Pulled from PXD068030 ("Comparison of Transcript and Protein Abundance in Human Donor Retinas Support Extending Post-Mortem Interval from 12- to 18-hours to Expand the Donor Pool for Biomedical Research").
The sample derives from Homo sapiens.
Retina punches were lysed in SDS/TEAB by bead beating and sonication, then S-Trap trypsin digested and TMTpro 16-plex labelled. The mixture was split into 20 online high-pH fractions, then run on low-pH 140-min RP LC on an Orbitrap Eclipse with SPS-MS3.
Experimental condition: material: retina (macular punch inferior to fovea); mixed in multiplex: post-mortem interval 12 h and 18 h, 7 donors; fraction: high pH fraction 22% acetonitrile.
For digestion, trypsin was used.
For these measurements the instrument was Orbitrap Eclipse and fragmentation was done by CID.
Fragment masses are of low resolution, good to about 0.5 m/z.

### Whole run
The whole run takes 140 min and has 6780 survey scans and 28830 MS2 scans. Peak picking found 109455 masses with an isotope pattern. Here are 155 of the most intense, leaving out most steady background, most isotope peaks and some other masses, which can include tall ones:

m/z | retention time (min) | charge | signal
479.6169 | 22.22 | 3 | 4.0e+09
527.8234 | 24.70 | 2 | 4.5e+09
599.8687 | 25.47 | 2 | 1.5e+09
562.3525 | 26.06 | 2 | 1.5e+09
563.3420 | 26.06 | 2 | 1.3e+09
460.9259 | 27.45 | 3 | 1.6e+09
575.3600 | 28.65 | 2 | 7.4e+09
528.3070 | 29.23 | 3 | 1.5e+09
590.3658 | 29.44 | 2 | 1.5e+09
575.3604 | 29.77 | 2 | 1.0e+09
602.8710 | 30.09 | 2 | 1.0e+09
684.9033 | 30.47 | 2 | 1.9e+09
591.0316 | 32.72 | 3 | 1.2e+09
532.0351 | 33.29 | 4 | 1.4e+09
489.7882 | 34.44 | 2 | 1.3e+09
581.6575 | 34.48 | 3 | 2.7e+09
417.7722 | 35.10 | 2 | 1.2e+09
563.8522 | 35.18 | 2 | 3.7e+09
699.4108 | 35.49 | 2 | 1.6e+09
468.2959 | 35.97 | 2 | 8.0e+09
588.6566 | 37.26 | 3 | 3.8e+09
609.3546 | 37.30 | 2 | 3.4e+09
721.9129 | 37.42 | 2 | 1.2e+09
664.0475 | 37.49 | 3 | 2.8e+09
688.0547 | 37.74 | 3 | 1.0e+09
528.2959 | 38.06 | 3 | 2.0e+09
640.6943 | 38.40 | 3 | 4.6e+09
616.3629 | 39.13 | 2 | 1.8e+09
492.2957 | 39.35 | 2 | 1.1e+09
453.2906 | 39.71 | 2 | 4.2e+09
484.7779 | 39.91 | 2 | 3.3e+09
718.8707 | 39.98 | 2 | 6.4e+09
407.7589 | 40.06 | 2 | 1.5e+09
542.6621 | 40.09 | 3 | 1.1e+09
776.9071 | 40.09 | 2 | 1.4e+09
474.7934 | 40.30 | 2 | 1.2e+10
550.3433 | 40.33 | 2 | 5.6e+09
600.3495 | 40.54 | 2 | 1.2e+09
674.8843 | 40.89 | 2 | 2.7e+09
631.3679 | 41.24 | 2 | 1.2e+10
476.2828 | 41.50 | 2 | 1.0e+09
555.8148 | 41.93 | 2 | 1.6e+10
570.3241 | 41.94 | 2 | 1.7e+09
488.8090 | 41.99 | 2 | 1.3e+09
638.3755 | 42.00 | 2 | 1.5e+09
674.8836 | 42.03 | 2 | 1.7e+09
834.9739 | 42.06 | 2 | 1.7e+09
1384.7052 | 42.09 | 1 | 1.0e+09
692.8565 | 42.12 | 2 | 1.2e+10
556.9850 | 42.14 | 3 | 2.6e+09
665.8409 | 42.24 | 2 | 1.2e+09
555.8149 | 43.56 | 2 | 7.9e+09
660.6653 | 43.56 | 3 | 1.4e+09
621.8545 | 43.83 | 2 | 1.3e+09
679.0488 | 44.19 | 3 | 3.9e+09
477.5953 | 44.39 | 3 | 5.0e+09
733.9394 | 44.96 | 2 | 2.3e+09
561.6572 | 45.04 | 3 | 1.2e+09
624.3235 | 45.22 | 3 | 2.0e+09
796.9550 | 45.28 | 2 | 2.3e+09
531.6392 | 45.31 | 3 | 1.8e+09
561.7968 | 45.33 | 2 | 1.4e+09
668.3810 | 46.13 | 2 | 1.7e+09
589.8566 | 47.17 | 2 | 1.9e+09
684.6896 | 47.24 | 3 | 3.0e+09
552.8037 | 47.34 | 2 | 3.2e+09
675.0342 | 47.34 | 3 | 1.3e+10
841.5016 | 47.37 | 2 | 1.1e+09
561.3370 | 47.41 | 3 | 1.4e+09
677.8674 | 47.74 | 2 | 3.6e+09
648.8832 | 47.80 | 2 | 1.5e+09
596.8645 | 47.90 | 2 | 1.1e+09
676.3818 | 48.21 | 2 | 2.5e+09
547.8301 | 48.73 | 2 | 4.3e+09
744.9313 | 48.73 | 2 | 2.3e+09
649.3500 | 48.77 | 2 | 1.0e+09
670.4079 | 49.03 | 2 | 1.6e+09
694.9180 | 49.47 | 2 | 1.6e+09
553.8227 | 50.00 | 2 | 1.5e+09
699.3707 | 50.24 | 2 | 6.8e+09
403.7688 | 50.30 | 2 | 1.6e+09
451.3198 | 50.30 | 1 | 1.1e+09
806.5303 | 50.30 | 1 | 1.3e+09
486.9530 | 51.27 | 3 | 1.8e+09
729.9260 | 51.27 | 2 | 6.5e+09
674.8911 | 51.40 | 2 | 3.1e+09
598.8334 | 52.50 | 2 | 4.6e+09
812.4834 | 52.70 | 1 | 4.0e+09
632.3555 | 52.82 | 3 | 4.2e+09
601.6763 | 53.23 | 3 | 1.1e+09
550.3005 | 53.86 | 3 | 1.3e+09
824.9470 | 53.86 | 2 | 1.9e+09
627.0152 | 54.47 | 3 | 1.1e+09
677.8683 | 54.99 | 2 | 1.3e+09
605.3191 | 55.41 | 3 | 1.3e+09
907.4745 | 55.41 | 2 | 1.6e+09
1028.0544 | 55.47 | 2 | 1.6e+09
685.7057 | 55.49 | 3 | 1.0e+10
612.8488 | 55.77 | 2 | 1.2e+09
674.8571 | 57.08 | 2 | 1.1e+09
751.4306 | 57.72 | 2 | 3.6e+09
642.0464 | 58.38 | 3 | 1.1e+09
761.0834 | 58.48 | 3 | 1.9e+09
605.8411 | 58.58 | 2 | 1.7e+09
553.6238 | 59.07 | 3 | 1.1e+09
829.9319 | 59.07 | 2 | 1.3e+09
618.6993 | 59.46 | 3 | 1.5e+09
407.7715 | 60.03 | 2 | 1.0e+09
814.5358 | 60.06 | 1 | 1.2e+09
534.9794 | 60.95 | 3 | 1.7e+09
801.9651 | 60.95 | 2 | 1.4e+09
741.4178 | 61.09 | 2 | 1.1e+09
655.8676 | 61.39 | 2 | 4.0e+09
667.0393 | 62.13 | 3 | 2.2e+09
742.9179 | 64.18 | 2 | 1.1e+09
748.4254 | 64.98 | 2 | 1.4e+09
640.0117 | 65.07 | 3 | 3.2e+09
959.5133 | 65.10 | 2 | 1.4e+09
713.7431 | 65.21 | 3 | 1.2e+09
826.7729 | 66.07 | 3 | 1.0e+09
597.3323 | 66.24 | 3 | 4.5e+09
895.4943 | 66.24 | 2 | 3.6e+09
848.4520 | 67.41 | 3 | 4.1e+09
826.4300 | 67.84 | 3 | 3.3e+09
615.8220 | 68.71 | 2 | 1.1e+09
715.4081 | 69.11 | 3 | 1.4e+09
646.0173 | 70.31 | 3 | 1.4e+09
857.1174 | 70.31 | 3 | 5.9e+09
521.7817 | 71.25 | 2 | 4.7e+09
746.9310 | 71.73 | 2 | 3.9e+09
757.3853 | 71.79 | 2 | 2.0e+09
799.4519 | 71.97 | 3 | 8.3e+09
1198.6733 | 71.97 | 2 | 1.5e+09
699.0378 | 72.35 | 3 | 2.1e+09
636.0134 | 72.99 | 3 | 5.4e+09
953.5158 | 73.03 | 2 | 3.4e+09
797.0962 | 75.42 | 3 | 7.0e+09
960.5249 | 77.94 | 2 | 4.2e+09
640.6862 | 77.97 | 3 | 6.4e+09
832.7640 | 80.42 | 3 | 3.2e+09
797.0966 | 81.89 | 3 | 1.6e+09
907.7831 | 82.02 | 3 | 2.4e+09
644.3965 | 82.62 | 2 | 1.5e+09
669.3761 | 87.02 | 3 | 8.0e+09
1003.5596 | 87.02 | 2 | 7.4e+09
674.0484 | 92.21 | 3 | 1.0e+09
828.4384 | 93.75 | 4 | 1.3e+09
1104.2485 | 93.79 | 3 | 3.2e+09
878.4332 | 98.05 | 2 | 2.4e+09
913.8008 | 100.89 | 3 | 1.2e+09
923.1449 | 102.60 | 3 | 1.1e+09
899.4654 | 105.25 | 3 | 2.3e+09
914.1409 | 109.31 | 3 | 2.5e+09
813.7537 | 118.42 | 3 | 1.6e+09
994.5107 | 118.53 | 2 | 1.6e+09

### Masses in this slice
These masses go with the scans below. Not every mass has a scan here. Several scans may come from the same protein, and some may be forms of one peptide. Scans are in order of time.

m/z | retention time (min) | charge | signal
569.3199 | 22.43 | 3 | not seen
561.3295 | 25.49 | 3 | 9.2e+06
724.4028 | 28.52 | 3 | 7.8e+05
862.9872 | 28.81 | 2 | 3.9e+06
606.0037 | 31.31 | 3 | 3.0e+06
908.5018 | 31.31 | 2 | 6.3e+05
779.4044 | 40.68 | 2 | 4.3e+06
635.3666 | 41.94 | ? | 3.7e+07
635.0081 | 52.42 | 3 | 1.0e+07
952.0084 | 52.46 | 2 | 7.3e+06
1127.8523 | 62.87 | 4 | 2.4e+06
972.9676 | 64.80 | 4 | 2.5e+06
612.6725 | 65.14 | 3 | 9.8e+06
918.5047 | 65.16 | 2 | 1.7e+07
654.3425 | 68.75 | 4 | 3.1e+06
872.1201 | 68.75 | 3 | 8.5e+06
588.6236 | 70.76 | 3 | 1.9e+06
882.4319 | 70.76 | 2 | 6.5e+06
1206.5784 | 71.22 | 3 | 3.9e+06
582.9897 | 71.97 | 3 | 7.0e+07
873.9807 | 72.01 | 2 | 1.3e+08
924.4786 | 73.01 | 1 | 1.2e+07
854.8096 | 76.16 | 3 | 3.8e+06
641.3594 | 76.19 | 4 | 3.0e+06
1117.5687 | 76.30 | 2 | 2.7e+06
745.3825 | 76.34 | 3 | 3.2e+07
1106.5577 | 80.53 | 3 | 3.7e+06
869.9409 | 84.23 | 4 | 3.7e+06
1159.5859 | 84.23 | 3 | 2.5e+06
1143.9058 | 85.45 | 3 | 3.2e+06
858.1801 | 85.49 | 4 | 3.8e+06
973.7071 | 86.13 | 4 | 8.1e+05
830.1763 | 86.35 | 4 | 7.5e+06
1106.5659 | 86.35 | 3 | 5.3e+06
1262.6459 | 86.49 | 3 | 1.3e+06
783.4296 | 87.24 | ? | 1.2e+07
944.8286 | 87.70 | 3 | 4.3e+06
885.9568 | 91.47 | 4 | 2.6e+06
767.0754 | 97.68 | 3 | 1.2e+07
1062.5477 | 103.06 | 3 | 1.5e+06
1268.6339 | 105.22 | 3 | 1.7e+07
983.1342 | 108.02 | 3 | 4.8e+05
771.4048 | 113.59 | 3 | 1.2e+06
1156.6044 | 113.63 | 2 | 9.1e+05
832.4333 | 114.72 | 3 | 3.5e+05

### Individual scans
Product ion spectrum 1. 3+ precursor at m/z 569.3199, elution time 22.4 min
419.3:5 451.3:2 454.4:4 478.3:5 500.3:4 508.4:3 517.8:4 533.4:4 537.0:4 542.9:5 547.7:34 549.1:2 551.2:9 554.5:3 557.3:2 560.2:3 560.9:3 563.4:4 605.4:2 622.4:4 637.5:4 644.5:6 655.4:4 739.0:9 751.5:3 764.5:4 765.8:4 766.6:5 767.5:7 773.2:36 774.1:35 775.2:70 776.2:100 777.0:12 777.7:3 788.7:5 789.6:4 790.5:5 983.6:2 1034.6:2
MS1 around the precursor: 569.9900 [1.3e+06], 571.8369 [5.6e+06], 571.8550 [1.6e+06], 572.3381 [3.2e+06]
Assigned peaks:
542.9	b7++
478.3	b6++
419.3	b1+
517.8	y7++
655.4	b3-NH3+
622.4	y3+
508.4	y2+
1034.6	y7+
605.4	y3-NH3+
451.3	y1+
Assignment: [+304.2071]-NPRPGEENGK[+304.2071]
Confidence: 90%
Source protein: Guanylate kinase (GUK1, Q16774)

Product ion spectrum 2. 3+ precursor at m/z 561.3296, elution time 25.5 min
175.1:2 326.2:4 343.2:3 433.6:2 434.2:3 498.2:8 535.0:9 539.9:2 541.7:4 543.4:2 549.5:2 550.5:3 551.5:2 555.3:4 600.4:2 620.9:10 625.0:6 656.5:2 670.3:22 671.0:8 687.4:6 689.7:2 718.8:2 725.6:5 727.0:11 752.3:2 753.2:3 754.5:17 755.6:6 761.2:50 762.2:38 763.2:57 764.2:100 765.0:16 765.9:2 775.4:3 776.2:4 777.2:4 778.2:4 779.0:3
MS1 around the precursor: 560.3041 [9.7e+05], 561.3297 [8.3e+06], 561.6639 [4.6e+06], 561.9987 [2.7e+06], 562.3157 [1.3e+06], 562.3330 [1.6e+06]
Assigned peaks:
670.3	b7++ or y7-NH3+
754.5	b9++
620.9	b6++
498.2	b3++
625.0	y9++
687.4	y7+
326.2	y3-NH3+
343.2	y3+
434.2	b1+
600.4	y6+
175.1	y1+
Assignment: [+304.2071]-EK[+304.2071]ESSAVPAR
Confidence: 99%
Source protein: GRIP1-associated protein 1 (GRIPAP1, Q4V328)

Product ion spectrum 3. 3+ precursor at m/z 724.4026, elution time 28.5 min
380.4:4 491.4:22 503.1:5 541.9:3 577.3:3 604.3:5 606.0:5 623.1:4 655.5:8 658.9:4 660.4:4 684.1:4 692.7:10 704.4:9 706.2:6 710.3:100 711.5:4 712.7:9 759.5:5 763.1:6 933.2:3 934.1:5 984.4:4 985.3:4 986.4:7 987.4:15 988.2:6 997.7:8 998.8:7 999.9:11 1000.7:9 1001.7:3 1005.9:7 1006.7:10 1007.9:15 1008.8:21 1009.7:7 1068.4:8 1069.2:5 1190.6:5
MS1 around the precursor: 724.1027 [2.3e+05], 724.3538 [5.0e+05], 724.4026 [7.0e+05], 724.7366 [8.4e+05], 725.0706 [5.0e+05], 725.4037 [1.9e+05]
Assigned peaks:
491.4	b3++
655.5	b7++
1190.6	y12+
604.3	y6+
606.0	b6++
577.3	b5++
541.9	b4++
Assignment: [+304.2071]-EK[+304.2071]DTAGVTR[+0.9840]SASSPR
Confidence: 85%
Not ruled out: something unlisted 15%
Source protein: Protein phosphatase 1 regulatory subunit 12A (PPP1R12A, O14974)

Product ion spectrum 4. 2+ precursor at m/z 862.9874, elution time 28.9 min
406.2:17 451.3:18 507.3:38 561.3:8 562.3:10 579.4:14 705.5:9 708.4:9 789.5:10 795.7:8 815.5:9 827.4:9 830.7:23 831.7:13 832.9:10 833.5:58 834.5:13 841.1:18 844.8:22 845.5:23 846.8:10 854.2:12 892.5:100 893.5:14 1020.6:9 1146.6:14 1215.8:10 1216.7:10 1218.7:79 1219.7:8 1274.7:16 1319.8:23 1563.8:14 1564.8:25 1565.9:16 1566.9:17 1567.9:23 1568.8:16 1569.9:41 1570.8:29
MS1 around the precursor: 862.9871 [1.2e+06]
Assigned peaks:
892.5	y5+
1218.7	y8+
833.5	b5+
507.3	b2+
1319.8	y9+
451.3	y1+
406.2	b1+
1274.7	b9+
893.5	y5+ iso1
579.4	y2+
1146.6	b8+
834.5	b5+ iso1
854.2	prec-H2O++
562.3	y2-NH3+
708.4	y3+
1020.6	y6+
705.5	b4+
815.5	b5-H2O+
795.7	y4+
1219.7	y8+ iso1
Assignment: [+304.2071]-TTPTQPSEQK[+304.2071]
Confidence: 99%
Source protein: SR-related and CTD-associated factor 4 (SCAF4, O95104)

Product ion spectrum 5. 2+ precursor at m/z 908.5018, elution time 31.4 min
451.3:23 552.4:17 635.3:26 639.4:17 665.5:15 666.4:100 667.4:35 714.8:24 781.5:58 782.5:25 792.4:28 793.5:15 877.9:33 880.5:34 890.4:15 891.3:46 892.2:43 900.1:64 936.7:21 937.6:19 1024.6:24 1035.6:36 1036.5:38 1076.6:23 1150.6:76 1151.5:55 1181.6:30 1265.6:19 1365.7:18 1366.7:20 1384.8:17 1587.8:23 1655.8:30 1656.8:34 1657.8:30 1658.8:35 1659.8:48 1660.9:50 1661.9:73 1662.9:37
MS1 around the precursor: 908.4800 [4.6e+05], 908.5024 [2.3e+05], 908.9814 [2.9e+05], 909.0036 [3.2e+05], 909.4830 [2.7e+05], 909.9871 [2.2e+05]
Assigned peaks:
880.5	b6+
1181.6	y9+
635.3	b3+
451.3	y1+
1076.6	b8+
936.7	y6+
1366.7	y11-NH3+
1365.7	b11+
639.4	y3+
Assignment: [+304.2071]-QSDTSGPVTTSK[+304.2071]
Confidence: 90%
Source protein: Huntingtin (HTT, P42858)

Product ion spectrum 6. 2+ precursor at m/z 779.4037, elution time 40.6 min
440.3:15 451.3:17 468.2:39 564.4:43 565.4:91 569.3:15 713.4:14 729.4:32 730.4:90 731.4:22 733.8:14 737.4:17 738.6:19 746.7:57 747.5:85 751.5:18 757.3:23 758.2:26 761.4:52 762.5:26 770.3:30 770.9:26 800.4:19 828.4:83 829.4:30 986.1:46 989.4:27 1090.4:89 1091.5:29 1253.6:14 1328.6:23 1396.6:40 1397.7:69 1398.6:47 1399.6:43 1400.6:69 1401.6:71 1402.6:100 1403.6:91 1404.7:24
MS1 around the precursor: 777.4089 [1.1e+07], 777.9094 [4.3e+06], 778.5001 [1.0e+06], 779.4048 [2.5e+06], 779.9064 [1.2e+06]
Assigned peaks:
730.4	y7+
1090.4	y10+
828.4	b4+
468.2	b1+
729.4	b3+
829.4	y8+
770.3	prec-H2O++
1091.5	y10+ iso1
989.4	y9+
731.4	y7+ iso1
800.4	a4+
440.3	a1+
569.3	b2+
713.4	y7-NH3+
Assignment: [+304.2071]-YTC[+57.0215]VPSNSLGR
Confidence: 90%
Source protein: Protein turtle homolog B (IGSF9B, Q9UPX0)

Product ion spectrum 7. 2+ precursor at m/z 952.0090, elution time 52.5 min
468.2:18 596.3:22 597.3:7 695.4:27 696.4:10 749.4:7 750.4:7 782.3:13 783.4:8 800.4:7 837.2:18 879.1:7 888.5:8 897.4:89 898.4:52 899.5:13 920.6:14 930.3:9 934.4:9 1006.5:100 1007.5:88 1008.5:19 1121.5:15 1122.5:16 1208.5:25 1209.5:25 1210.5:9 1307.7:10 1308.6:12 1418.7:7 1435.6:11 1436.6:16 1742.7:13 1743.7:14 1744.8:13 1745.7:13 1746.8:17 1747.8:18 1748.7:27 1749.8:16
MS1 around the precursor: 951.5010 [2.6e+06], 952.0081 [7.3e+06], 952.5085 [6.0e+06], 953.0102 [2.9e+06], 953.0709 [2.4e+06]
Assigned peaks:
1006.5	y10+
897.4	b5+
898.4	b5+ iso1
695.4	b3+
1208.5	y12+
596.3	b2+
468.2	b1+
1121.5	y11+
782.3	b4+
1435.6	y14+
696.4	b3+ iso1
1307.7	y13+
783.4	b4+ iso1
749.4	y7+
1418.7	y14-NH3+
597.3	b2+ iso1
Assignment: [+304.2071]-YQVSDGSLTVTSVSR
Confidence: 90%
Source protein: Protein turtle homolog B (IGSF9B, Q9UPX0)

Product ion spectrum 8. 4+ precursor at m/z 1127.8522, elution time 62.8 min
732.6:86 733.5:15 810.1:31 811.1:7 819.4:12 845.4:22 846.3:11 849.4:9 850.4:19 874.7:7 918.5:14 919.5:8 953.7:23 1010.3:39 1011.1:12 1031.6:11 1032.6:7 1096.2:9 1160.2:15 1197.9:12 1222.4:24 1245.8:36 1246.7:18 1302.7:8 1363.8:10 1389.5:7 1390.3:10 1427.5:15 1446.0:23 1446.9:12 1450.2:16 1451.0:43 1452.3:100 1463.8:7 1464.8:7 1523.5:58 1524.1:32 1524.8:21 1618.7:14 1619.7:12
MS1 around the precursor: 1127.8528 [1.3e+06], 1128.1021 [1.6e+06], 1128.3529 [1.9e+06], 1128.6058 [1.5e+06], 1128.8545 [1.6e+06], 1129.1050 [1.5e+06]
Assigned peaks:
732.6	b9++
1523.5	y27++
1010.3	b14++
1245.8	y22++
810.1	y13++
953.7	b13++
845.4	y9+
1160.2	y28+++
918.5	b7+
1618.7	y13+
819.4	b6+
1197.9	y29+++
1619.7	y13+ iso1
1031.6	b8+
846.3	y9+ iso1
919.5	b7+ iso1
1463.8	b9+
1389.5	b33+++
874.7	y14++
1464.8	b9+ iso1
1032.6	b8+ iso1
Assignment: [+304.2071]-GVSEAAVLK[+304.2071]PSEELPAEATSSVEPEK[+304.2071]DSGSAAEAPR
Confidence: 90%
Source protein: SR-related and CTD-associated factor 4 (SCAF4, O95104)

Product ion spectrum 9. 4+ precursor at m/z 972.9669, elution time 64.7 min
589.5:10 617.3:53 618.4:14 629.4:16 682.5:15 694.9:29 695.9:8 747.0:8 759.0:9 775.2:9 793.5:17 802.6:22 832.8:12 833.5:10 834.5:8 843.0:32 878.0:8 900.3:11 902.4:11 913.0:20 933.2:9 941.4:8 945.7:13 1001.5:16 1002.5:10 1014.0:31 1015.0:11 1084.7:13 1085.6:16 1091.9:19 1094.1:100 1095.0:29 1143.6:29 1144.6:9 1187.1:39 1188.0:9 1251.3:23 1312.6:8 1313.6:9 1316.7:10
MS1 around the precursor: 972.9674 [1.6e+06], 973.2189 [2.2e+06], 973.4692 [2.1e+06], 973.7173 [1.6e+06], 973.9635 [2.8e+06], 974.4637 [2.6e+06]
Assigned peaks:
1094.1	y16++
617.3	b3+
1187.1	y18++
1014.0	y15++
1143.6	y17++
1251.3	y19++
913.0	y13++
1001.5	b7+
682.5	y9++
618.4	b3+ iso1
832.8	y12++
902.4	b6+
589.5	y7++ or a3+
1002.5	b7+ iso1
1316.7	y20++
747.0	y10++
878.0	y20+++
Assignment: [+304.2071]-QLAPGMVQQMQSVC[+57.0215]SDC[+57.0215]N[+0.9840]GEGEVINEK[+304.2071]DR
Confidence: 90%
Source protein: DnaJ homolog subfamily A member 2 (DNAJA2, O60884)

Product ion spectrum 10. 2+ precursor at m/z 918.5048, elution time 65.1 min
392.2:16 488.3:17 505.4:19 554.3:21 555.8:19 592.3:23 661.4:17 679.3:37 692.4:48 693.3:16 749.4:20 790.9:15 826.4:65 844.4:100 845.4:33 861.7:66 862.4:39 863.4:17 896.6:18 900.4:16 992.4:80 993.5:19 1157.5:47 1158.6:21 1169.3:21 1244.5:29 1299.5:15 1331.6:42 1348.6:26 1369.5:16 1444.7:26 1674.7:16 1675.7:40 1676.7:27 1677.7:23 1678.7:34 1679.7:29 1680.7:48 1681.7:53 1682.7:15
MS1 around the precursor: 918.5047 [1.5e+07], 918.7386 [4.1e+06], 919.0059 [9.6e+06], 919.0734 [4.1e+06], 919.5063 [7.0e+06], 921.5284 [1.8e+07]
Assigned peaks:
844.4	y7+
992.4	b7+
1157.5	y10+
1331.6	y12+
679.3	b4+
845.4	y7+ iso1
1244.5	y11+
1444.7	y13+
1348.6	b10+
592.3	b3+
1158.6	y10+ iso1
505.4	b2+
993.5	b7+ iso1
661.4	b4-H2O+
488.3	y4+
392.2	b1+
Assignment: [+304.2071]-SLSSPTDNLELSLR
Confidence: 90%
Source protein: ARF GTPase-activating protein GIT1 (GIT1, Q9Y2X7)

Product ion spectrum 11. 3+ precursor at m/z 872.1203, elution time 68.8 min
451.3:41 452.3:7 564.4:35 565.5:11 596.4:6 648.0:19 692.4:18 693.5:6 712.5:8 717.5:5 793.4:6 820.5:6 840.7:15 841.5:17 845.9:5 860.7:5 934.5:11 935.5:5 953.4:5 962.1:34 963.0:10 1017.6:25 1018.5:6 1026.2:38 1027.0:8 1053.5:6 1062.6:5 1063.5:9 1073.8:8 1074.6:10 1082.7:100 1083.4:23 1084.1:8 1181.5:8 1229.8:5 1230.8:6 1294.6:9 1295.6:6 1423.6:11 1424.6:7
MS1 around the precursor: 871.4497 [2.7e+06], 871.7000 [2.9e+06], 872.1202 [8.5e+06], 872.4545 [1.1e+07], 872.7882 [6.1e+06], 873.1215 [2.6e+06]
Assigned peaks:
1082.7	b15++
451.3	y1+
1026.2	b14++
564.4	y2+
962.1	b13++
648.0	b8++
692.4	y3+
840.7	b11++
1423.6	b9+
934.5	y5+
565.5	y2+ iso1
1063.5	y6+
1294.6	b8+
1181.5	b7+
712.5	b9++
452.3	y1+ iso1
1424.6	b9+ iso1
820.5	y4+
693.5	y3+ iso1
1295.6	b8+ iso1
793.4	b4+
596.4	y7++
1053.5	b6+
717.5	y9++
845.9	y11++
935.5	y5+ iso1
Assignment: [+304.2071]-LC[+57.0215]SQMEQLEQENQQLK[+304.2071]
Confidence: 99%
Source protein: GRIP1-associated protein 1 (GRIPAP1, Q4V328)

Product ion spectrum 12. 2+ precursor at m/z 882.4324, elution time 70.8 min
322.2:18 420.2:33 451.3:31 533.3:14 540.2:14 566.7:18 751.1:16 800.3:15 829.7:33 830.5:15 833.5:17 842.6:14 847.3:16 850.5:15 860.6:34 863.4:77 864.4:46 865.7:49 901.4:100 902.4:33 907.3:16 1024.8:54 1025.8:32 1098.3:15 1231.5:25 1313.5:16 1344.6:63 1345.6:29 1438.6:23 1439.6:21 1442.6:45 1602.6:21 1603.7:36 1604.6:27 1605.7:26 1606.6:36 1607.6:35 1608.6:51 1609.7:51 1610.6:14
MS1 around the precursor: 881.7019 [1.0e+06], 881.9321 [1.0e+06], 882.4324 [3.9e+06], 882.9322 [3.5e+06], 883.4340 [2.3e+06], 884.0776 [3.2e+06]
Assigned peaks:
901.4	y6+
863.4	b5+
1344.6	y10+
864.4	b5+ iso1
1442.6	b9+
902.4	y6+ iso1
420.2	b1+
451.3	y3+ or y6++
1345.6	y10+ iso1
1231.5	y9+
322.2	y2+
1313.5	b8+
800.3	y5+
533.3	b2+
Assignment: [+304.2071]-DLSQDTWYEFR
Confidence: 99%
Source protein: Protein turtle homolog B (IGSF9B, Q9UPX0)

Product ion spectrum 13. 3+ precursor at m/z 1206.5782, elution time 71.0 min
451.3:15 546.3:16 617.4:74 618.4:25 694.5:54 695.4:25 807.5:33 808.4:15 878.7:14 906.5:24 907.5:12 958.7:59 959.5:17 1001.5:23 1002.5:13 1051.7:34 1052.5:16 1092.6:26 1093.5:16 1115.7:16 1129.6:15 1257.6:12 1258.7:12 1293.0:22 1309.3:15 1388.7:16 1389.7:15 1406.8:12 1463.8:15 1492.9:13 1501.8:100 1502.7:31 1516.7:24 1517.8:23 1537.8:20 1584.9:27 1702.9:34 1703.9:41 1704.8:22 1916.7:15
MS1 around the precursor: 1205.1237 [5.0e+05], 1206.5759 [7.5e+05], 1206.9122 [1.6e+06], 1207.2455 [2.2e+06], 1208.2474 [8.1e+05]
Compared with scan 9, this peptide measures about 271.13 Da lighter. Recurring here: scan 9's b3+ and b7+. Shifted by that mass, divided by the ion's charge: scan 9's y15++ to 878.7 (y13++ here), y16++ to 958.7 (y14++ here), y18++ to 1051.7 (y16++ here), y19++ to 1115.7 (y17++ here).
Assigned peaks:
617.4	b3+
958.7	y14++
694.5	y3+
1703.9	b13+ iso1
1702.9	b13+
1051.7	y16++
807.5	y4+
1092.6	y7+
618.4	b3+ iso1
695.4	y3+ iso1
906.5	y5+
1516.7	b11+
1001.5	b7+
1517.8	b11+ iso1
546.3	b2+
1115.7	y17++
1388.7	b10+
1093.5	y7+ iso1
451.3	y1+
1309.3	y20++
1389.7	b10+ iso1
1129.6	b8+
808.4	y4+ iso1
878.7	y13++
1002.5	b7+ iso1
1257.6	b9+
907.5	y5+ iso1
1258.7	b9+ iso1
Assignment: [+304.2071]-QLAPGMVQQMQSVC[+57.0215]SDC[+57.0215]N[+0.9840]GEGEVINEK[+304.2071]
Confidence: 65%
Not ruled out: [+304.2071]-QLAPGMVQQMQSVC[+57.0215]SDC[+57.0215]NGEGEVIN[+0.9840]EK[+304.2071] 10%; something unlisted 25%
Source protein: DnaJ homolog subfamily A member 2 (DNAJA2, O60884), if the peptide is right

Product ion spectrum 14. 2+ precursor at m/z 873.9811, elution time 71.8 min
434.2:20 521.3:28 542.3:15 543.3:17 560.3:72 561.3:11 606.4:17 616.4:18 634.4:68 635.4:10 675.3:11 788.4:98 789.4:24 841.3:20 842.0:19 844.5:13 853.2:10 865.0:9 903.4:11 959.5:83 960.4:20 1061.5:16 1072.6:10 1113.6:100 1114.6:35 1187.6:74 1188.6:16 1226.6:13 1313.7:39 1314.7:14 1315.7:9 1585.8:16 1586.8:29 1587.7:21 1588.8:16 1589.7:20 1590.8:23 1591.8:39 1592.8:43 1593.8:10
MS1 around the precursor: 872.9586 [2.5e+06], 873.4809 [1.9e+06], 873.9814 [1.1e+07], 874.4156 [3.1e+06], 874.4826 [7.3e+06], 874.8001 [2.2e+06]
Assigned peaks:
1113.6	y10+
788.4	y7+
959.5	b6+
1187.6	b8+
560.3	y5+
634.4	b3+
1313.7	y12+
1114.6	y10+ iso1
521.3	b2+
789.4	y7+ iso1
434.2	b1+
960.4	b6+ iso1
616.4	b3-H2O+
606.4	a3+
543.3	y5-NH3+
1188.6	b8+ iso1
542.3	y5-H2O+
1314.7	y12+ iso1
844.5	b5+
1226.6	y11+
675.3	y6+
561.3	y5+ iso1
903.4	y8+
1072.6	b7+
635.4	b3+ iso1
865.0	prec-H2O++
Assignment: [+304.2071]-ESLPIDIDQLSGR
Confidence: 99%
Source protein: Oxidation resistance protein 1 (OXR1, Q8N573)

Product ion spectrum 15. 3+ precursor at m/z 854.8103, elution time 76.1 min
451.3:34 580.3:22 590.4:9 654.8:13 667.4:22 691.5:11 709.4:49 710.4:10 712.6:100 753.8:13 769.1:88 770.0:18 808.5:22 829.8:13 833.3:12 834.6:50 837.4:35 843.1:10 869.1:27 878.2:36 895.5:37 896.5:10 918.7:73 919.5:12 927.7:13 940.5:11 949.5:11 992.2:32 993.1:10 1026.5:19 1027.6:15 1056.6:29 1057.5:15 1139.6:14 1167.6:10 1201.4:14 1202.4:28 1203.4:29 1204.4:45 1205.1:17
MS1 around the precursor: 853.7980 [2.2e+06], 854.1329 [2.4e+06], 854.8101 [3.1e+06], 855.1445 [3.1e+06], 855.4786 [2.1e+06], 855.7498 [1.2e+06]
Assigned peaks:
712.6	b7++
769.1	b8++
918.7	b11-H2O++
834.6	b9++
709.4	y3+
895.5	y5+
878.2	b10++
451.3	y1+
992.2	b12++
869.1	b10-H2O++
580.3	y2+
808.5	y4+
1026.5	y6+
1027.6	y6+ iso1
1139.6	y7+
927.7	b11++
654.8	b6++
710.4	y3+ iso1
896.5	y5+ iso1
590.4	b5++
Assignment: [+304.2071]-EK[+304.2071]ELAEDIMSVEEK[+304.2071]
Confidence: 99%
Source protein: Tetratricopeptide repeat protein 19, mitochondrial (TTC19, Q6DKK2)

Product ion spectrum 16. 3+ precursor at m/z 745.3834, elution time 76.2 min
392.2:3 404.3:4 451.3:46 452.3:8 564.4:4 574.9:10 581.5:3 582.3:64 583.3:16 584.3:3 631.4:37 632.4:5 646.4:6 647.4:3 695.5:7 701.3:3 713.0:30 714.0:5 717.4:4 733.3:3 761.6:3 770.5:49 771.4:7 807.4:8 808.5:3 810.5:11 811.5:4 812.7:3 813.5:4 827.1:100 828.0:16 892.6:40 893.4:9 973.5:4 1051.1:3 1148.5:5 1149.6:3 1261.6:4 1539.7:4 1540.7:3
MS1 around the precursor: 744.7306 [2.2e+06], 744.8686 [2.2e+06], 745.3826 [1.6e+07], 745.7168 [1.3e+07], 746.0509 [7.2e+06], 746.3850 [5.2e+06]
Assigned peaks:
827.1	b11++
582.3	y2+
770.5	b10++
451.3	y1+
892.6	b12++
631.4	b8++
713.0	b9++
583.3	y2+ iso1
810.5	y4+
574.9	b7++
452.3	y1+ iso1
807.4	b4+
695.5	y3+
1148.5	b7+
404.3	b1+
973.5	y5+
564.4	y2-H2O+
811.5	y4+ iso1
1539.7	b10+
1261.6	b8+
1149.6	b7+ iso1
808.5	b4+ iso1
647.4	b3+
1540.7	b10+ iso1
Assignment: [+304.2071]-VENC[+57.0215]PDELYDIMK[+304.2071]
Confidence: 99%
Source protein: Tyrosine-protein kinase Lyn (LYN, P07948)

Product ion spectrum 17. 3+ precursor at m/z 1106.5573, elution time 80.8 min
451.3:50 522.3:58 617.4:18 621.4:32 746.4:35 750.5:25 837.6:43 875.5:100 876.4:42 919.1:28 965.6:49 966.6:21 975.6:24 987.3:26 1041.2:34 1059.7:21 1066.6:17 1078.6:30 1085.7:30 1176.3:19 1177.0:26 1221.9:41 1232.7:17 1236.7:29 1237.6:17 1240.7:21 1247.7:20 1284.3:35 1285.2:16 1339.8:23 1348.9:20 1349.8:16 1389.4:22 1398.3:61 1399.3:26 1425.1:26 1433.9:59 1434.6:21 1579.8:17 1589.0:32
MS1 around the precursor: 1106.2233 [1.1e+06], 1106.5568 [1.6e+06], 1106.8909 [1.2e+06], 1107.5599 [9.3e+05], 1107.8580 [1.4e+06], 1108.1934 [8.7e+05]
Assigned peaks:
875.5	b5+ or b13++
1398.3	b23++
1433.9	b24++
522.3	y2+
451.3	y1+
965.6	y6+
837.6	y5+
1221.9	y20++
746.4	b4+
1284.3	b21++
1041.2	b16++
621.4	y3+
1078.6	y7+
1236.7	y9+
919.1	b14++
1425.1	b24-H2O++ or b24-NH3++
1177.0	b19++
750.5	y4+
975.6	b15-H2O++
1339.8	b22-H2O++
1389.4	b23-H2O++
1240.7	b20++
966.6	y6+ iso1
1348.9	b22++
617.4	b3+
1237.6	y9+ iso1
1349.8	y10+
Assignment: [+304.2071]-QLAEEPM[+15.9949]DTDQGNSMLSAIQSEVAK[+304.2071] with an M+1 precursor
Confidence: 60%
Not ruled out: [+304.2071]-QLAEEPMDTDQGNSM[+15.9949]LSAIQSEVAK[+304.2071] with an M+1 precursor 25%; [+304.2071]-QLAEEP[+15.9949]MDTDQGNSMLSAIQSEVAK[+304.2071] with an M+1 precursor 15%
Source protein: a variant or close relative of Ubiquitin carboxyl-terminal hydrolase isozyme L5 (UCHL5, Q9Y5K5)

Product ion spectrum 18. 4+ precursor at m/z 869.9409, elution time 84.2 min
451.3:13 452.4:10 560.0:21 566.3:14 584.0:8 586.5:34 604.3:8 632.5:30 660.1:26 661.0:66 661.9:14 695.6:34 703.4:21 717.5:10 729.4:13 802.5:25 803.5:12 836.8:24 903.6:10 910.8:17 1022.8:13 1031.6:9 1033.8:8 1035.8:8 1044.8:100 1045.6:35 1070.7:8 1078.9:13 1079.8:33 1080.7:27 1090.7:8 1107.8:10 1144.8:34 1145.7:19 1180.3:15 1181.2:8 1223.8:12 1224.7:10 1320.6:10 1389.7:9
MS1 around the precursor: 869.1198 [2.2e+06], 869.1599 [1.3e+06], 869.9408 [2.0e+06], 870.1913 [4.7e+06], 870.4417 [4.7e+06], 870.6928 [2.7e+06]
Assigned peaks:
1044.8	y15++
661.0	y8++
695.6	b11++
1144.8	y17++
632.5	y7++
802.5	b5+
703.4	b4+
560.0	b8++
1180.3	y18++
566.3	y2+
729.4	y3+
1022.8	b17++
451.3	y1+
803.5	b5+ iso1
1223.8	y19++
1107.8	b19++
903.6	b6+
1320.6	y8+
717.5	y9++
1031.6	b7+
1389.7	b11+
584.0	y6++
1090.7	a8+
604.3	b3+
Assignment: [+304.2071]-DLAVVTQSAEAPAEEDLLGPNC[+57.0215]YYDK[+304.2071]
Confidence: 99%
Source protein: Protein LSM14 homolog B (LSM14B, Q9BX40)

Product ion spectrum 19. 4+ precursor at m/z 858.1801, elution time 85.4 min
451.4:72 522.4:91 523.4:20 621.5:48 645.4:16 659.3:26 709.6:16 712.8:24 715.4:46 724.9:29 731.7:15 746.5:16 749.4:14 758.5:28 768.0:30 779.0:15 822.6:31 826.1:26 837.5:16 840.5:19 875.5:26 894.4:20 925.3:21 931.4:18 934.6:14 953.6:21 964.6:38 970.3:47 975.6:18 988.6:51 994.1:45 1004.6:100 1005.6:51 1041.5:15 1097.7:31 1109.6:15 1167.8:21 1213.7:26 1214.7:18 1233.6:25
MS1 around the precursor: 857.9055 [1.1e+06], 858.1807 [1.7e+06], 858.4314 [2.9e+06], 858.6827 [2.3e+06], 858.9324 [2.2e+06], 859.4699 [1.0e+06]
Assigned peaks:
1004.6	b6+
522.4	y2+
451.4	y1+
1005.6	b6+ iso1
621.5	y3+
1097.7	b17++
724.9	b10++
875.5	b5+
1213.7	y20++
1167.8	b19-H2O++
523.4	y2+ iso1
975.6	b15++
746.5	b4+
837.5	y5+
Assignment: [+304.2071]-QLAEEEPMDTDQGNSMLSAIQSEVAK[+304.2071]
Confidence: 90%
Source protein: Ubiquitin carboxyl-terminal hydrolase isozyme L5 (UCHL5, Q9Y5K5)

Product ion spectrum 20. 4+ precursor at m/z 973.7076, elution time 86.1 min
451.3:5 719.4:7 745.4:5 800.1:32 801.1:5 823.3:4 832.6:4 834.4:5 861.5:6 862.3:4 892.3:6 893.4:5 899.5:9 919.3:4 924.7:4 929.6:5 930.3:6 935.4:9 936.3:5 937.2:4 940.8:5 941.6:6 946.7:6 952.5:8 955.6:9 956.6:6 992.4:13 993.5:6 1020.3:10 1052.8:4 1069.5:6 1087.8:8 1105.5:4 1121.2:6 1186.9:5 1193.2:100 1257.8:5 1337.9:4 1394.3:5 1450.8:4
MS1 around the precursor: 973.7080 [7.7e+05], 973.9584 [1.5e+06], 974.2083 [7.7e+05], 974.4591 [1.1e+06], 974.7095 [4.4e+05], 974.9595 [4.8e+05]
Assigned peaks:
1193.2	b25+++
800.1	b8++
992.4	y9+
1020.3	b12++
935.4	y8+
719.4	y6+
1069.5	b6+
993.5	y9+ iso1
1121.2	b14++
1394.3	b18++
1257.8	b16++
936.3	y8+ iso1
834.4	y7+
1450.8	b19++
1105.5	y10+
823.3	b4+
Assignment: [+304.2071]-EEMEMDPK[+304.2071]PDLDSDSWC[+57.0215]LLGTDSC[+57.0215]RPSL
Confidence: 90%
Source protein: Serine/threonine-protein kinase Nek9 (NEK9, Q8TD19)

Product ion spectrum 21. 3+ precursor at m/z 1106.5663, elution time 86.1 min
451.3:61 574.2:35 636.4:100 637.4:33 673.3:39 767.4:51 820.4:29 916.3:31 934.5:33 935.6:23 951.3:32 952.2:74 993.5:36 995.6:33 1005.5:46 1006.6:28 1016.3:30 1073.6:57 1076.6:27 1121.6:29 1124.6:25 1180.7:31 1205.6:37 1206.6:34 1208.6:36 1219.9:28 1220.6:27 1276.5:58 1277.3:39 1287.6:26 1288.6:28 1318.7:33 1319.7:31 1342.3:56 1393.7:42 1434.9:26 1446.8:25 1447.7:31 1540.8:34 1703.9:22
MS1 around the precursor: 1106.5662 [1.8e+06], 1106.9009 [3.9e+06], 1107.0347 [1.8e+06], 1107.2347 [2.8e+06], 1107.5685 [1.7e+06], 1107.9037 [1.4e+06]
Assigned peaks:
636.4	y3+
451.3	y1+
1276.5	b20++
767.4	y4+
1005.5	b7+
1205.6	b9+
1206.6	b9+ iso1
1318.7	b10+
995.6	y6+
934.5	b6+
637.4	y3+ iso1
951.3	b15++
1319.7	b10+ iso1
916.3	b14++
1016.3	b16++
1121.6	y16++
1219.9	b19++
1006.6	b7+ iso1
1076.6	b8+
1287.6	y8+
1124.6	y7+
1446.8	b11+
935.6	b6+ iso1
Assignment: [+304.2071]-EQTTGLAAELQQQQAEYEDLMGQK[+304.2071]
Confidence: 99%
Source protein: GRIP1-associated protein 1 (GRIPAP1, Q4V328)

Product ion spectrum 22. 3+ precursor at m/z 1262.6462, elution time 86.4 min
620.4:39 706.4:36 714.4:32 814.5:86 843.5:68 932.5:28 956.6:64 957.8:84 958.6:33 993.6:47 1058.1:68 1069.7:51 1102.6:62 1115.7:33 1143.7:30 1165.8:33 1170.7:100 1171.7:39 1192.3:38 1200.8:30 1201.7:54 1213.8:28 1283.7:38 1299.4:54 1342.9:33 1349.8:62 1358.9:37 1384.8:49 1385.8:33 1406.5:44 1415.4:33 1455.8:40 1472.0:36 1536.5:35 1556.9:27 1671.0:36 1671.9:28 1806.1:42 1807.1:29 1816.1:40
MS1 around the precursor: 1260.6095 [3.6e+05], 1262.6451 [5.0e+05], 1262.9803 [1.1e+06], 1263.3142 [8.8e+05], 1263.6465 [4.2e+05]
Assigned peaks:
1170.7	y10+
814.5	b11++
843.5	y7+
1058.1	b16++
956.6	y8+
1349.8	b22-H2O++
1102.6	b7+
1069.7	y9+
1384.8	y12+
993.6	b15++
1806.1	b30++
1455.8	y13+
620.4	b8++
1171.7	y10+ iso1
1283.7	y11+
1358.9	b22++
1472.0	b24++
706.4	b3+
1671.0	y15+
1536.5	b25++
1165.8	b18++
1385.8	y12+ iso1
1415.4	b23++
714.4	y6+
932.5	b5+
1671.9	y15+ iso1
1556.9	y14+
Assignment: [+304.2071]-LC[+57.0215]QPEGIHIC[+57.0215]DGTEAENTATLTLLEQQGLIR with an M+1 precursor
Confidence: 98%
Source protein: Phosphoenolpyruvate carboxykinase [GTP], mitochondrial (PCK2, Q16822)

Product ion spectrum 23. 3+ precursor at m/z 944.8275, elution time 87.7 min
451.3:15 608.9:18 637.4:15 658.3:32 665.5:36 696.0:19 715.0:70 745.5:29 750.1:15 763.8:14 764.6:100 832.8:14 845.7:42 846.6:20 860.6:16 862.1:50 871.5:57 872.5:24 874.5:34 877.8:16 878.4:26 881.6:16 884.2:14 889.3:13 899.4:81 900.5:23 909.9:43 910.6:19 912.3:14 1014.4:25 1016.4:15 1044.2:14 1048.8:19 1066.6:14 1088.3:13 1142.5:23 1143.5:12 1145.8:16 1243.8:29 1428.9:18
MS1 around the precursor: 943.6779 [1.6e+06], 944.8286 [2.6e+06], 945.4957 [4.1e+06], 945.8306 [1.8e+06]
Assigned peaks:
764.6	b12++
899.4	y9+
715.0	b11++
909.9	b15++
845.7	b13++
665.5	b10++
874.5	b14++
658.3	y6+
1243.8	b22++
745.5	y7+
1014.4	y10+
900.5	y9+ iso1
1142.5	y12+
608.9	b9++
1428.9	b11+
1016.4	b17++
1088.3	b19++
1143.5	y12+ iso1
Assignment: [+304.2071]-AGQTLQAELLVVYGADPGSPDVN[+0.9840]GR
Confidence: 75%
Not ruled out: something unlisted 25%
Source protein: ARF GTPase-activating protein GIT1 (GIT1, Q9Y2X7), if the peptide is right

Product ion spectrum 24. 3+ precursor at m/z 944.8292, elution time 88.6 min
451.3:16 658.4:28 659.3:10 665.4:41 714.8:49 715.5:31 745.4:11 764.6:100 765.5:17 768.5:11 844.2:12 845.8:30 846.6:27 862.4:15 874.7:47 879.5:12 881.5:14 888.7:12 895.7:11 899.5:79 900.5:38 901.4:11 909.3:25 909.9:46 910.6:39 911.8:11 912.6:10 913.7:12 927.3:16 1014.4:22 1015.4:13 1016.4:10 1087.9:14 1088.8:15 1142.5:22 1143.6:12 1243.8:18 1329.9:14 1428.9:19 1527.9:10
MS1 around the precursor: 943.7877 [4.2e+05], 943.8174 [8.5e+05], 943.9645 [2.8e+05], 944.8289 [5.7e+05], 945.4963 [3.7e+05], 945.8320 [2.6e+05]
Assigned peaks:
764.6	b12++
899.5	y9+
874.7	b14++
909.9	b15++
665.4	b10++
900.5	y9+ iso1
845.8	b13++
658.4	y6+
1014.4	y10+
1142.5	y12+
1428.9	b11+
1243.8	b22++
1087.9	b19++
1329.9	b10+ or b24++
881.5	y9-H2O+
1015.4	y10+ iso1
1143.6	y12+ iso1
745.4	y7+
659.3	y6+ iso1
1527.9	b12+
Assignment: [+304.2071]-AGQTLQAELLVVYGADPGSPDVN[+0.9840]GR
Confidence: 80%
Not ruled out: something unlisted 20%
Source protein: ARF GTPase-activating protein GIT1 (GIT1, Q9Y2X7), if the peptide is right

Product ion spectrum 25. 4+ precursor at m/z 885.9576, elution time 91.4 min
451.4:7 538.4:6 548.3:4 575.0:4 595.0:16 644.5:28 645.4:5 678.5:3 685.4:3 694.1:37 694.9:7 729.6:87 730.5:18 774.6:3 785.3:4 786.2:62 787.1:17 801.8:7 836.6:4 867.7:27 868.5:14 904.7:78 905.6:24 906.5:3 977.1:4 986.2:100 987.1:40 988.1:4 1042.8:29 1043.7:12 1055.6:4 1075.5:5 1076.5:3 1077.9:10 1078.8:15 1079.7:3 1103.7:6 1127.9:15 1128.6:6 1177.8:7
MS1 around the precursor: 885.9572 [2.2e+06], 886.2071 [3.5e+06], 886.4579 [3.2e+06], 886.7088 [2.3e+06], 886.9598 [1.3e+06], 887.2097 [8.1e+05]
Assigned peaks:
986.2	y14++
729.6	b11++
904.7	y13++
786.2	b12++
694.1	b10++
1042.8	y15++
644.5	b9++
867.7	b13++
595.0	b8++
1127.9	y17++
1077.9	y16++
451.4	y1+
1075.5	b7+
977.1	y14-H2O++
774.6	y11++
1076.5	b7+ iso1
685.4	y3+
Assignment: [+304.2071]-DPEEQGDIVVALYPYDGIHPDDLSFK[+304.2071]
Confidence: 90%
Source protein: Tyrosine-protein kinase Lyn (LYN, P07948)

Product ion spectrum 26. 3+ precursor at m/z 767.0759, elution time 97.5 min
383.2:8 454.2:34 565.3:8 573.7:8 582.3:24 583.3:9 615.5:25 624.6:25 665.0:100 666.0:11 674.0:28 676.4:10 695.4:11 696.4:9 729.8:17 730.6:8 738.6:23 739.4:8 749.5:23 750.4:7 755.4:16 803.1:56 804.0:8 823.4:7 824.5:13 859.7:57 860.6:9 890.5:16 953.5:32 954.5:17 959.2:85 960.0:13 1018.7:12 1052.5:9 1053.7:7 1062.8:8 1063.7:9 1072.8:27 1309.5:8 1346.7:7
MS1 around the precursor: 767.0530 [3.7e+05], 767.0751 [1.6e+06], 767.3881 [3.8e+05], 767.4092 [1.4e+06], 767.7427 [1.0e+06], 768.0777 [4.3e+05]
Assigned peaks:
665.0	b9-H2O++
959.2	b14++
859.7	b12++
803.1	b11++
454.2	y4+
953.5	y8+
674.0	b9++
1072.8	b16++
615.5	b8-H2O++
624.6	b8++
582.3	y5+
749.5	a4+
738.6	b10++
954.5	y8+ iso1
890.5	b5+
824.5	y7+
1018.7	b6+
695.4	y6+
676.4	b3+
583.3	y5+ iso1
1063.7	b16-H2O++
1052.5	y9+
383.2	y3+
1346.7	b9+
Assignment: [+304.2071]-ELETLQQTVEELQAQVH
Confidence: 99%
Source protein: GRIP1-associated protein 1 (GRIPAP1, Q4V328)

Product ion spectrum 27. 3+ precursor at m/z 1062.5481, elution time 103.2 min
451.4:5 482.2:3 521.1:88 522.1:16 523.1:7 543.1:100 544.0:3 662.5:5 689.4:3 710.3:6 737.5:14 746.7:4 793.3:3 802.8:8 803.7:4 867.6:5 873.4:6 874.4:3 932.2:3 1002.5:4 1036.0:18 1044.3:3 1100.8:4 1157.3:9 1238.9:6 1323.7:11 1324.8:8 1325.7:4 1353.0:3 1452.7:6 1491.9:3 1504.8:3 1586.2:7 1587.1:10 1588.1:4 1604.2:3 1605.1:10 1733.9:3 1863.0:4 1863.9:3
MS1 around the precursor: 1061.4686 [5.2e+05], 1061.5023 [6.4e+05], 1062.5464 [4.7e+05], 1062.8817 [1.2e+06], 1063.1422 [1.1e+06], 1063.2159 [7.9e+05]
Assigned peaks:
1036.0	b16-H2O++
737.5	b11-H2O++
1323.7	y9+
802.8	b12++
1324.8	y9+ iso1
1452.7	y10+
662.5	y9++
867.6	b13++
451.4	y1+
1863.0	b14+
1002.5	b7+
746.7	b11++
689.4	b4+
1863.9	b14+ iso1
932.2	b14++
1491.9	b11+
1733.9	b13+
Assignment: [+304.2071]-N[+0.9840]GVISLIDC[+57.0215]TLLEEPESTEEEAK[+304.2071]
Confidence: 80%
Not ruled out: something unlisted 20%
Source protein: Ras-specific guanine nucleotide-releasing factor 1 (RASGRF1, Q13972), if the peptide is right

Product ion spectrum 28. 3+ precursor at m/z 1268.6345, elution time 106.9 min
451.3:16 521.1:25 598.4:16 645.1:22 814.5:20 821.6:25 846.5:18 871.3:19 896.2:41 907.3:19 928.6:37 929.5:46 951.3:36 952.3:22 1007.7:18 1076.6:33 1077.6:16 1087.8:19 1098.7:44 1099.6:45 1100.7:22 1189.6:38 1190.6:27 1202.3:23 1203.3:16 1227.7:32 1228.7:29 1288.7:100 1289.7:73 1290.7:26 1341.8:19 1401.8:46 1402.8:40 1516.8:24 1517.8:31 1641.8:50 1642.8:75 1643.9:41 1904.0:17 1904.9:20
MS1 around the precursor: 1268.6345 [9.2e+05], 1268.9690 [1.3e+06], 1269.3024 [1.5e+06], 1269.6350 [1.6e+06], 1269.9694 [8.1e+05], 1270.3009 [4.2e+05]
Assigned peaks: -
Assignment: unknown

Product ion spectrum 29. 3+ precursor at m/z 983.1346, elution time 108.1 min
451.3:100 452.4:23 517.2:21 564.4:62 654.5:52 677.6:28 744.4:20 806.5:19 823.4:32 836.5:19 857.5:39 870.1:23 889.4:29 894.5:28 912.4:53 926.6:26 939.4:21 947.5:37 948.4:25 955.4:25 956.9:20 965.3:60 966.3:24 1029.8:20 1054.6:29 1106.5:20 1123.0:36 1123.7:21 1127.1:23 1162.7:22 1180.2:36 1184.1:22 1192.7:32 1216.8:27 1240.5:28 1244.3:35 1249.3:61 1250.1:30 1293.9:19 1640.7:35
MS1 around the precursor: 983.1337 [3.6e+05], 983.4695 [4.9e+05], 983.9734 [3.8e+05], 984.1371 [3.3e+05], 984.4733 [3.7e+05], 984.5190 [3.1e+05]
Assigned peaks:
451.3	y1+
564.4	y2+
1249.3	b22++
654.5	y9++
947.5	b17++
1123.0	y16++
1640.7	b14+
1192.7	b21++
1054.6	y6+
889.4	b8+
1240.5	b22-H2O++ or b22-NH3++
677.6	y3+
1127.1	b20-H2O++
452.4	y1+ iso1
517.2	b5+
1029.8	y15++
806.5	y4+
Assignment: [+42.0106]-MTGNAGEWC[+57.0215]LM[+15.9949]ESDPGVFTELIK[+304.2071]
Confidence: 90%
Source protein: Ubiquitin carboxyl-terminal hydrolase isozyme L5 (UCHL5, Q9Y5K5)

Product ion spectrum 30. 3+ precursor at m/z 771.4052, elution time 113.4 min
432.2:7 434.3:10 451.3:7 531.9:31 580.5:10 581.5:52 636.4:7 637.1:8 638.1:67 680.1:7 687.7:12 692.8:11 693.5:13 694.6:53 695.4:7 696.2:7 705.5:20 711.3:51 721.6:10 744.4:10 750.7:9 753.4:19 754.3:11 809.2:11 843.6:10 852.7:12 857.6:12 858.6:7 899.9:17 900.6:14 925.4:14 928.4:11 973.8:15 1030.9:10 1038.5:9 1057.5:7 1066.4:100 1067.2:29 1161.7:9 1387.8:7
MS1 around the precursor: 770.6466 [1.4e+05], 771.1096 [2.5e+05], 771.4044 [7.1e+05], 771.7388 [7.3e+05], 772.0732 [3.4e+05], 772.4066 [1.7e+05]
Assigned peaks:
1066.4	b17++
638.1	b9++
694.6	b10++
581.5	b8++
531.9	b7++
925.4	y8+
852.7	b13++
809.2	b12++
1030.9	b16++
843.6	b13-H2O++
434.3	b1+
1038.5	y9+
1161.7	b8+
1387.8	b10+
Assignment: [+304.2071]-EPGLFDVVIINDSLDQAY
Confidence: 90%
Source protein: Guanylate kinase (GUK1, Q16774)

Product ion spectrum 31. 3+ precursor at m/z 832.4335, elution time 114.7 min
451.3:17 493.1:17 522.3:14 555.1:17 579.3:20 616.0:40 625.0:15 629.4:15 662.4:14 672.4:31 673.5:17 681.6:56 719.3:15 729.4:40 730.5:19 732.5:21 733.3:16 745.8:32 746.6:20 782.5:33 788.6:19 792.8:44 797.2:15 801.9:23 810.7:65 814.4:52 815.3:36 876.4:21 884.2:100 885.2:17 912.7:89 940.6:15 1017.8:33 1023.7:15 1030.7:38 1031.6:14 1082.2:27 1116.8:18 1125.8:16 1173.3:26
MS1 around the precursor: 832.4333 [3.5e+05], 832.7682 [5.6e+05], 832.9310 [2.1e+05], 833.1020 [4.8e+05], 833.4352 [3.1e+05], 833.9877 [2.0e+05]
Assigned peaks:
884.2	b13++
912.7	b14++
810.7	b12++
681.6	b10++
729.4	y7+
1017.8	b16++
745.8	b11++
672.4	y6+
1082.2	b17++
1173.3	b19-H2O++
876.4	y8+
730.5	y7+ iso1
1116.8	b18-H2O++
673.5	y6+ iso1
1125.8	b18++
Assignment: [+304.2071]-TTQQDVASLLEEFGPIESIN
Confidence: 60%
Not ruled out: something unlisted 40%
Source protein: SR-related and CTD-associated factor 4 (SCAF4, O95104), if the peptide is right

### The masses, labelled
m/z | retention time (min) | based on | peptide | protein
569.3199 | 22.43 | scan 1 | [+304.2071]-NPRPGEENGK[+304.2071] | GUK1
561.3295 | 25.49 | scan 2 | [+304.2071]-EK[+304.2071]ESSAVPAR | GRIPAP1
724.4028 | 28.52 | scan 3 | [+304.2071]-EK[+304.2071]DTAGVTR[+0.9840]SASSPR | PPP1R12A
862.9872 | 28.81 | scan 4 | [+304.2071]-TTPTQPSEQK[+304.2071] | SCAF4
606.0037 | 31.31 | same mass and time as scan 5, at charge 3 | [+304.2071]-QSDTSGPVTTSK[+304.2071] | HTT
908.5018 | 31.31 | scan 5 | [+304.2071]-QSDTSGPVTTSK[+304.2071] | HTT
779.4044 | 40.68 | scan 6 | [+304.2071]-YTC[+57.0215]VPSNSLGR | IGSF9B
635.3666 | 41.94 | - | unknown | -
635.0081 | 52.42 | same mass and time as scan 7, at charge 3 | [+304.2071]-YQVSDGSLTVTSVSR | IGSF9B
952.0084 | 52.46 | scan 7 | [+304.2071]-YQVSDGSLTVTSVSR | IGSF9B
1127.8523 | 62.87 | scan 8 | [+304.2071]-GVSEAAVLK[+304.2071]PSEELPAEATSSVEPEK[+304.2071]DSGSAAEAPR | SCAF4
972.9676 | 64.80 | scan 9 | [+304.2071]-QLAPGMVQQMQSVC[+57.0215]SDC[+57.0215]N[+0.9840]GEGEVINEK[+304.2071]DR | DNAJA2
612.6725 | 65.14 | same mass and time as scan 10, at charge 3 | [+304.2071]-SLSSPTDNLELSLR | GIT1
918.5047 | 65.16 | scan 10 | [+304.2071]-SLSSPTDNLELSLR | GIT1
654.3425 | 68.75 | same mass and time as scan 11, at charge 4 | [+304.2071]-LC[+57.0215]SQMEQLEQENQQLK[+304.2071] | GRIPAP1
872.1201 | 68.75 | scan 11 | [+304.2071]-LC[+57.0215]SQMEQLEQENQQLK[+304.2071] | GRIPAP1
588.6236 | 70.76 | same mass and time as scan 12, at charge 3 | [+304.2071]-DLSQDTWYEFR | IGSF9B
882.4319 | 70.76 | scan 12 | [+304.2071]-DLSQDTWYEFR | IGSF9B
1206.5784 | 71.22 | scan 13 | [+304.2071]-QLAPGMVQQMQSVC[+57.0215]SDC[+57.0215]N[+0.9840]GEGEVINEK[+304.2071] (uncertain) | DNAJA2, if the peptide is right
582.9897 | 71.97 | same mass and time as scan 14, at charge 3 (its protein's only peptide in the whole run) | [+304.2071]-ESLPIDIDQLSGR | OXR1 (rests on one peptide)
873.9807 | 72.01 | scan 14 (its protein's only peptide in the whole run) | [+304.2071]-ESLPIDIDQLSGR | OXR1 (rests on one peptide)
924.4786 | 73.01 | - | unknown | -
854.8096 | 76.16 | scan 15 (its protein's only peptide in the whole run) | [+304.2071]-EK[+304.2071]ELAEDIMSVEEK[+304.2071] | TTC19 (rests on one peptide)
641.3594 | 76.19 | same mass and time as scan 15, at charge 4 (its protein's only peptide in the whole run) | [+304.2071]-EK[+304.2071]ELAEDIMSVEEK[+304.2071] | TTC19 (rests on one peptide)
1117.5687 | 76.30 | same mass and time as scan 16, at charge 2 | [+304.2071]-VENC[+57.0215]PDELYDIMK[+304.2071] | LYN
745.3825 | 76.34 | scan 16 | [+304.2071]-VENC[+57.0215]PDELYDIMK[+304.2071] | LYN
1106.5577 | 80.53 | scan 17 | [+304.2071]-QLAEEPM[+15.9949]DTDQGNSMLSAIQSEVAK[+304.2071] with an M+1 precursor (site uncertain) | a variant or close relative of UCHL5
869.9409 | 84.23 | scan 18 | [+304.2071]-DLAVVTQSAEAPAEEDLLGPNC[+57.0215]YYDK[+304.2071] | LSM14B
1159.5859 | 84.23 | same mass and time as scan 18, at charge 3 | [+304.2071]-DLAVVTQSAEAPAEEDLLGPNC[+57.0215]YYDK[+304.2071] | LSM14B
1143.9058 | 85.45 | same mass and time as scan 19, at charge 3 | [+304.2071]-QLAEEEPMDTDQGNSMLSAIQSEVAK[+304.2071] | UCHL5
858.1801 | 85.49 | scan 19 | [+304.2071]-QLAEEEPMDTDQGNSMLSAIQSEVAK[+304.2071] | UCHL5
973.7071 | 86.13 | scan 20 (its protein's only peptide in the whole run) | [+304.2071]-EEMEMDPK[+304.2071]PDLDSDSWC[+57.0215]LLGTDSC[+57.0215]RPSL | NEK9 (rests on one peptide)
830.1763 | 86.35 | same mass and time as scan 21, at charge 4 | [+304.2071]-EQTTGLAAELQQQQAEYEDLMGQK[+304.2071] | GRIPAP1
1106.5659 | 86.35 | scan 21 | [+304.2071]-EQTTGLAAELQQQQAEYEDLMGQK[+304.2071] | GRIPAP1
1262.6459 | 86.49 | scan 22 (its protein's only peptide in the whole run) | [+304.2071]-LC[+57.0215]QPEGIHIC[+57.0215]DGTEAENTATLTLLEQQGLIR with an M+1 precursor | PCK2 (rests on one peptide)
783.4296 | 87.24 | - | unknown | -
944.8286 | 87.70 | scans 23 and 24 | [+304.2071]-AGQTLQAELLVVYGADPGSPDVN[+0.9840]GR (uncertain) | GIT1, if the peptide is right
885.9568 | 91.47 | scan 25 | [+304.2071]-DPEEQGDIVVALYPYDGIHPDDLSFK[+304.2071] | LYN
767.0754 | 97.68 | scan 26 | [+304.2071]-ELETLQQTVEELQAQVH | GRIPAP1
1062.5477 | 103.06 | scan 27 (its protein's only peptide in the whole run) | [+304.2071]-N[+0.9840]GVISLIDC[+57.0215]TLLEEPESTEEEAK[+304.2071] (uncertain) | RASGRF1, if the peptide is right (rests on one peptide)
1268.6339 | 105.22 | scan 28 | unknown | -
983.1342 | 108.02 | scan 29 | [+42.0106]-MTGNAGEWC[+57.0215]LM[+15.9949]ESDPGVFTELIK[+304.2071] | UCHL5
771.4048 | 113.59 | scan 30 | [+304.2071]-EPGLFDVVIINDSLDQAY | GUK1
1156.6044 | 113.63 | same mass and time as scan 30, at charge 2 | [+304.2071]-EPGLFDVVIINDSLDQAY | GUK1
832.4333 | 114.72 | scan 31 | [+304.2071]-TTQQDVASLLEEFGPIESIN (uncertain) | SCAF4, if the peptide is right

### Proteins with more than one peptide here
- Scans 1 and 30: 2 peptides of Guanylate kinase (GUK1, Q16774). These scans cover residues 42-51 and 161-178 of its 197 residues.
- Scans 2, 11, 21 and 26: 4 peptides of GRIP1-associated protein 1 (GRIPAP1, Q4V328). These scans cover residues 103-118, 361-384, 500-516 and 678-687 of its 841 residues.
- Scans 4 and 8: 2 peptides of SR-related and CTD-associated factor 4 (SCAF4, O95104). These scans cover residues 236-245 and 1112-1147 of its 1147 residues. Scan 31 may belong here too.
- Scans 6, 7 and 12: 3 peptides of Protein turtle homolog B (IGSF9B, Q9UPX0). These scans cover residues 186-200, 301-311 and 675-685 of its 1349 residues.
- Scans 16 and 25: 2 peptides of Tyrosine-protein kinase Lyn (LYN, P07948). These scans cover residues 60-85 and 465-477 of its 512 residues.
- Scans 17, 19 and 29: 3 peptides of Ubiquitin carboxyl-terminal hydrolase isozyme L5 (UCHL5, Q9Y5K5) or of its close relatives.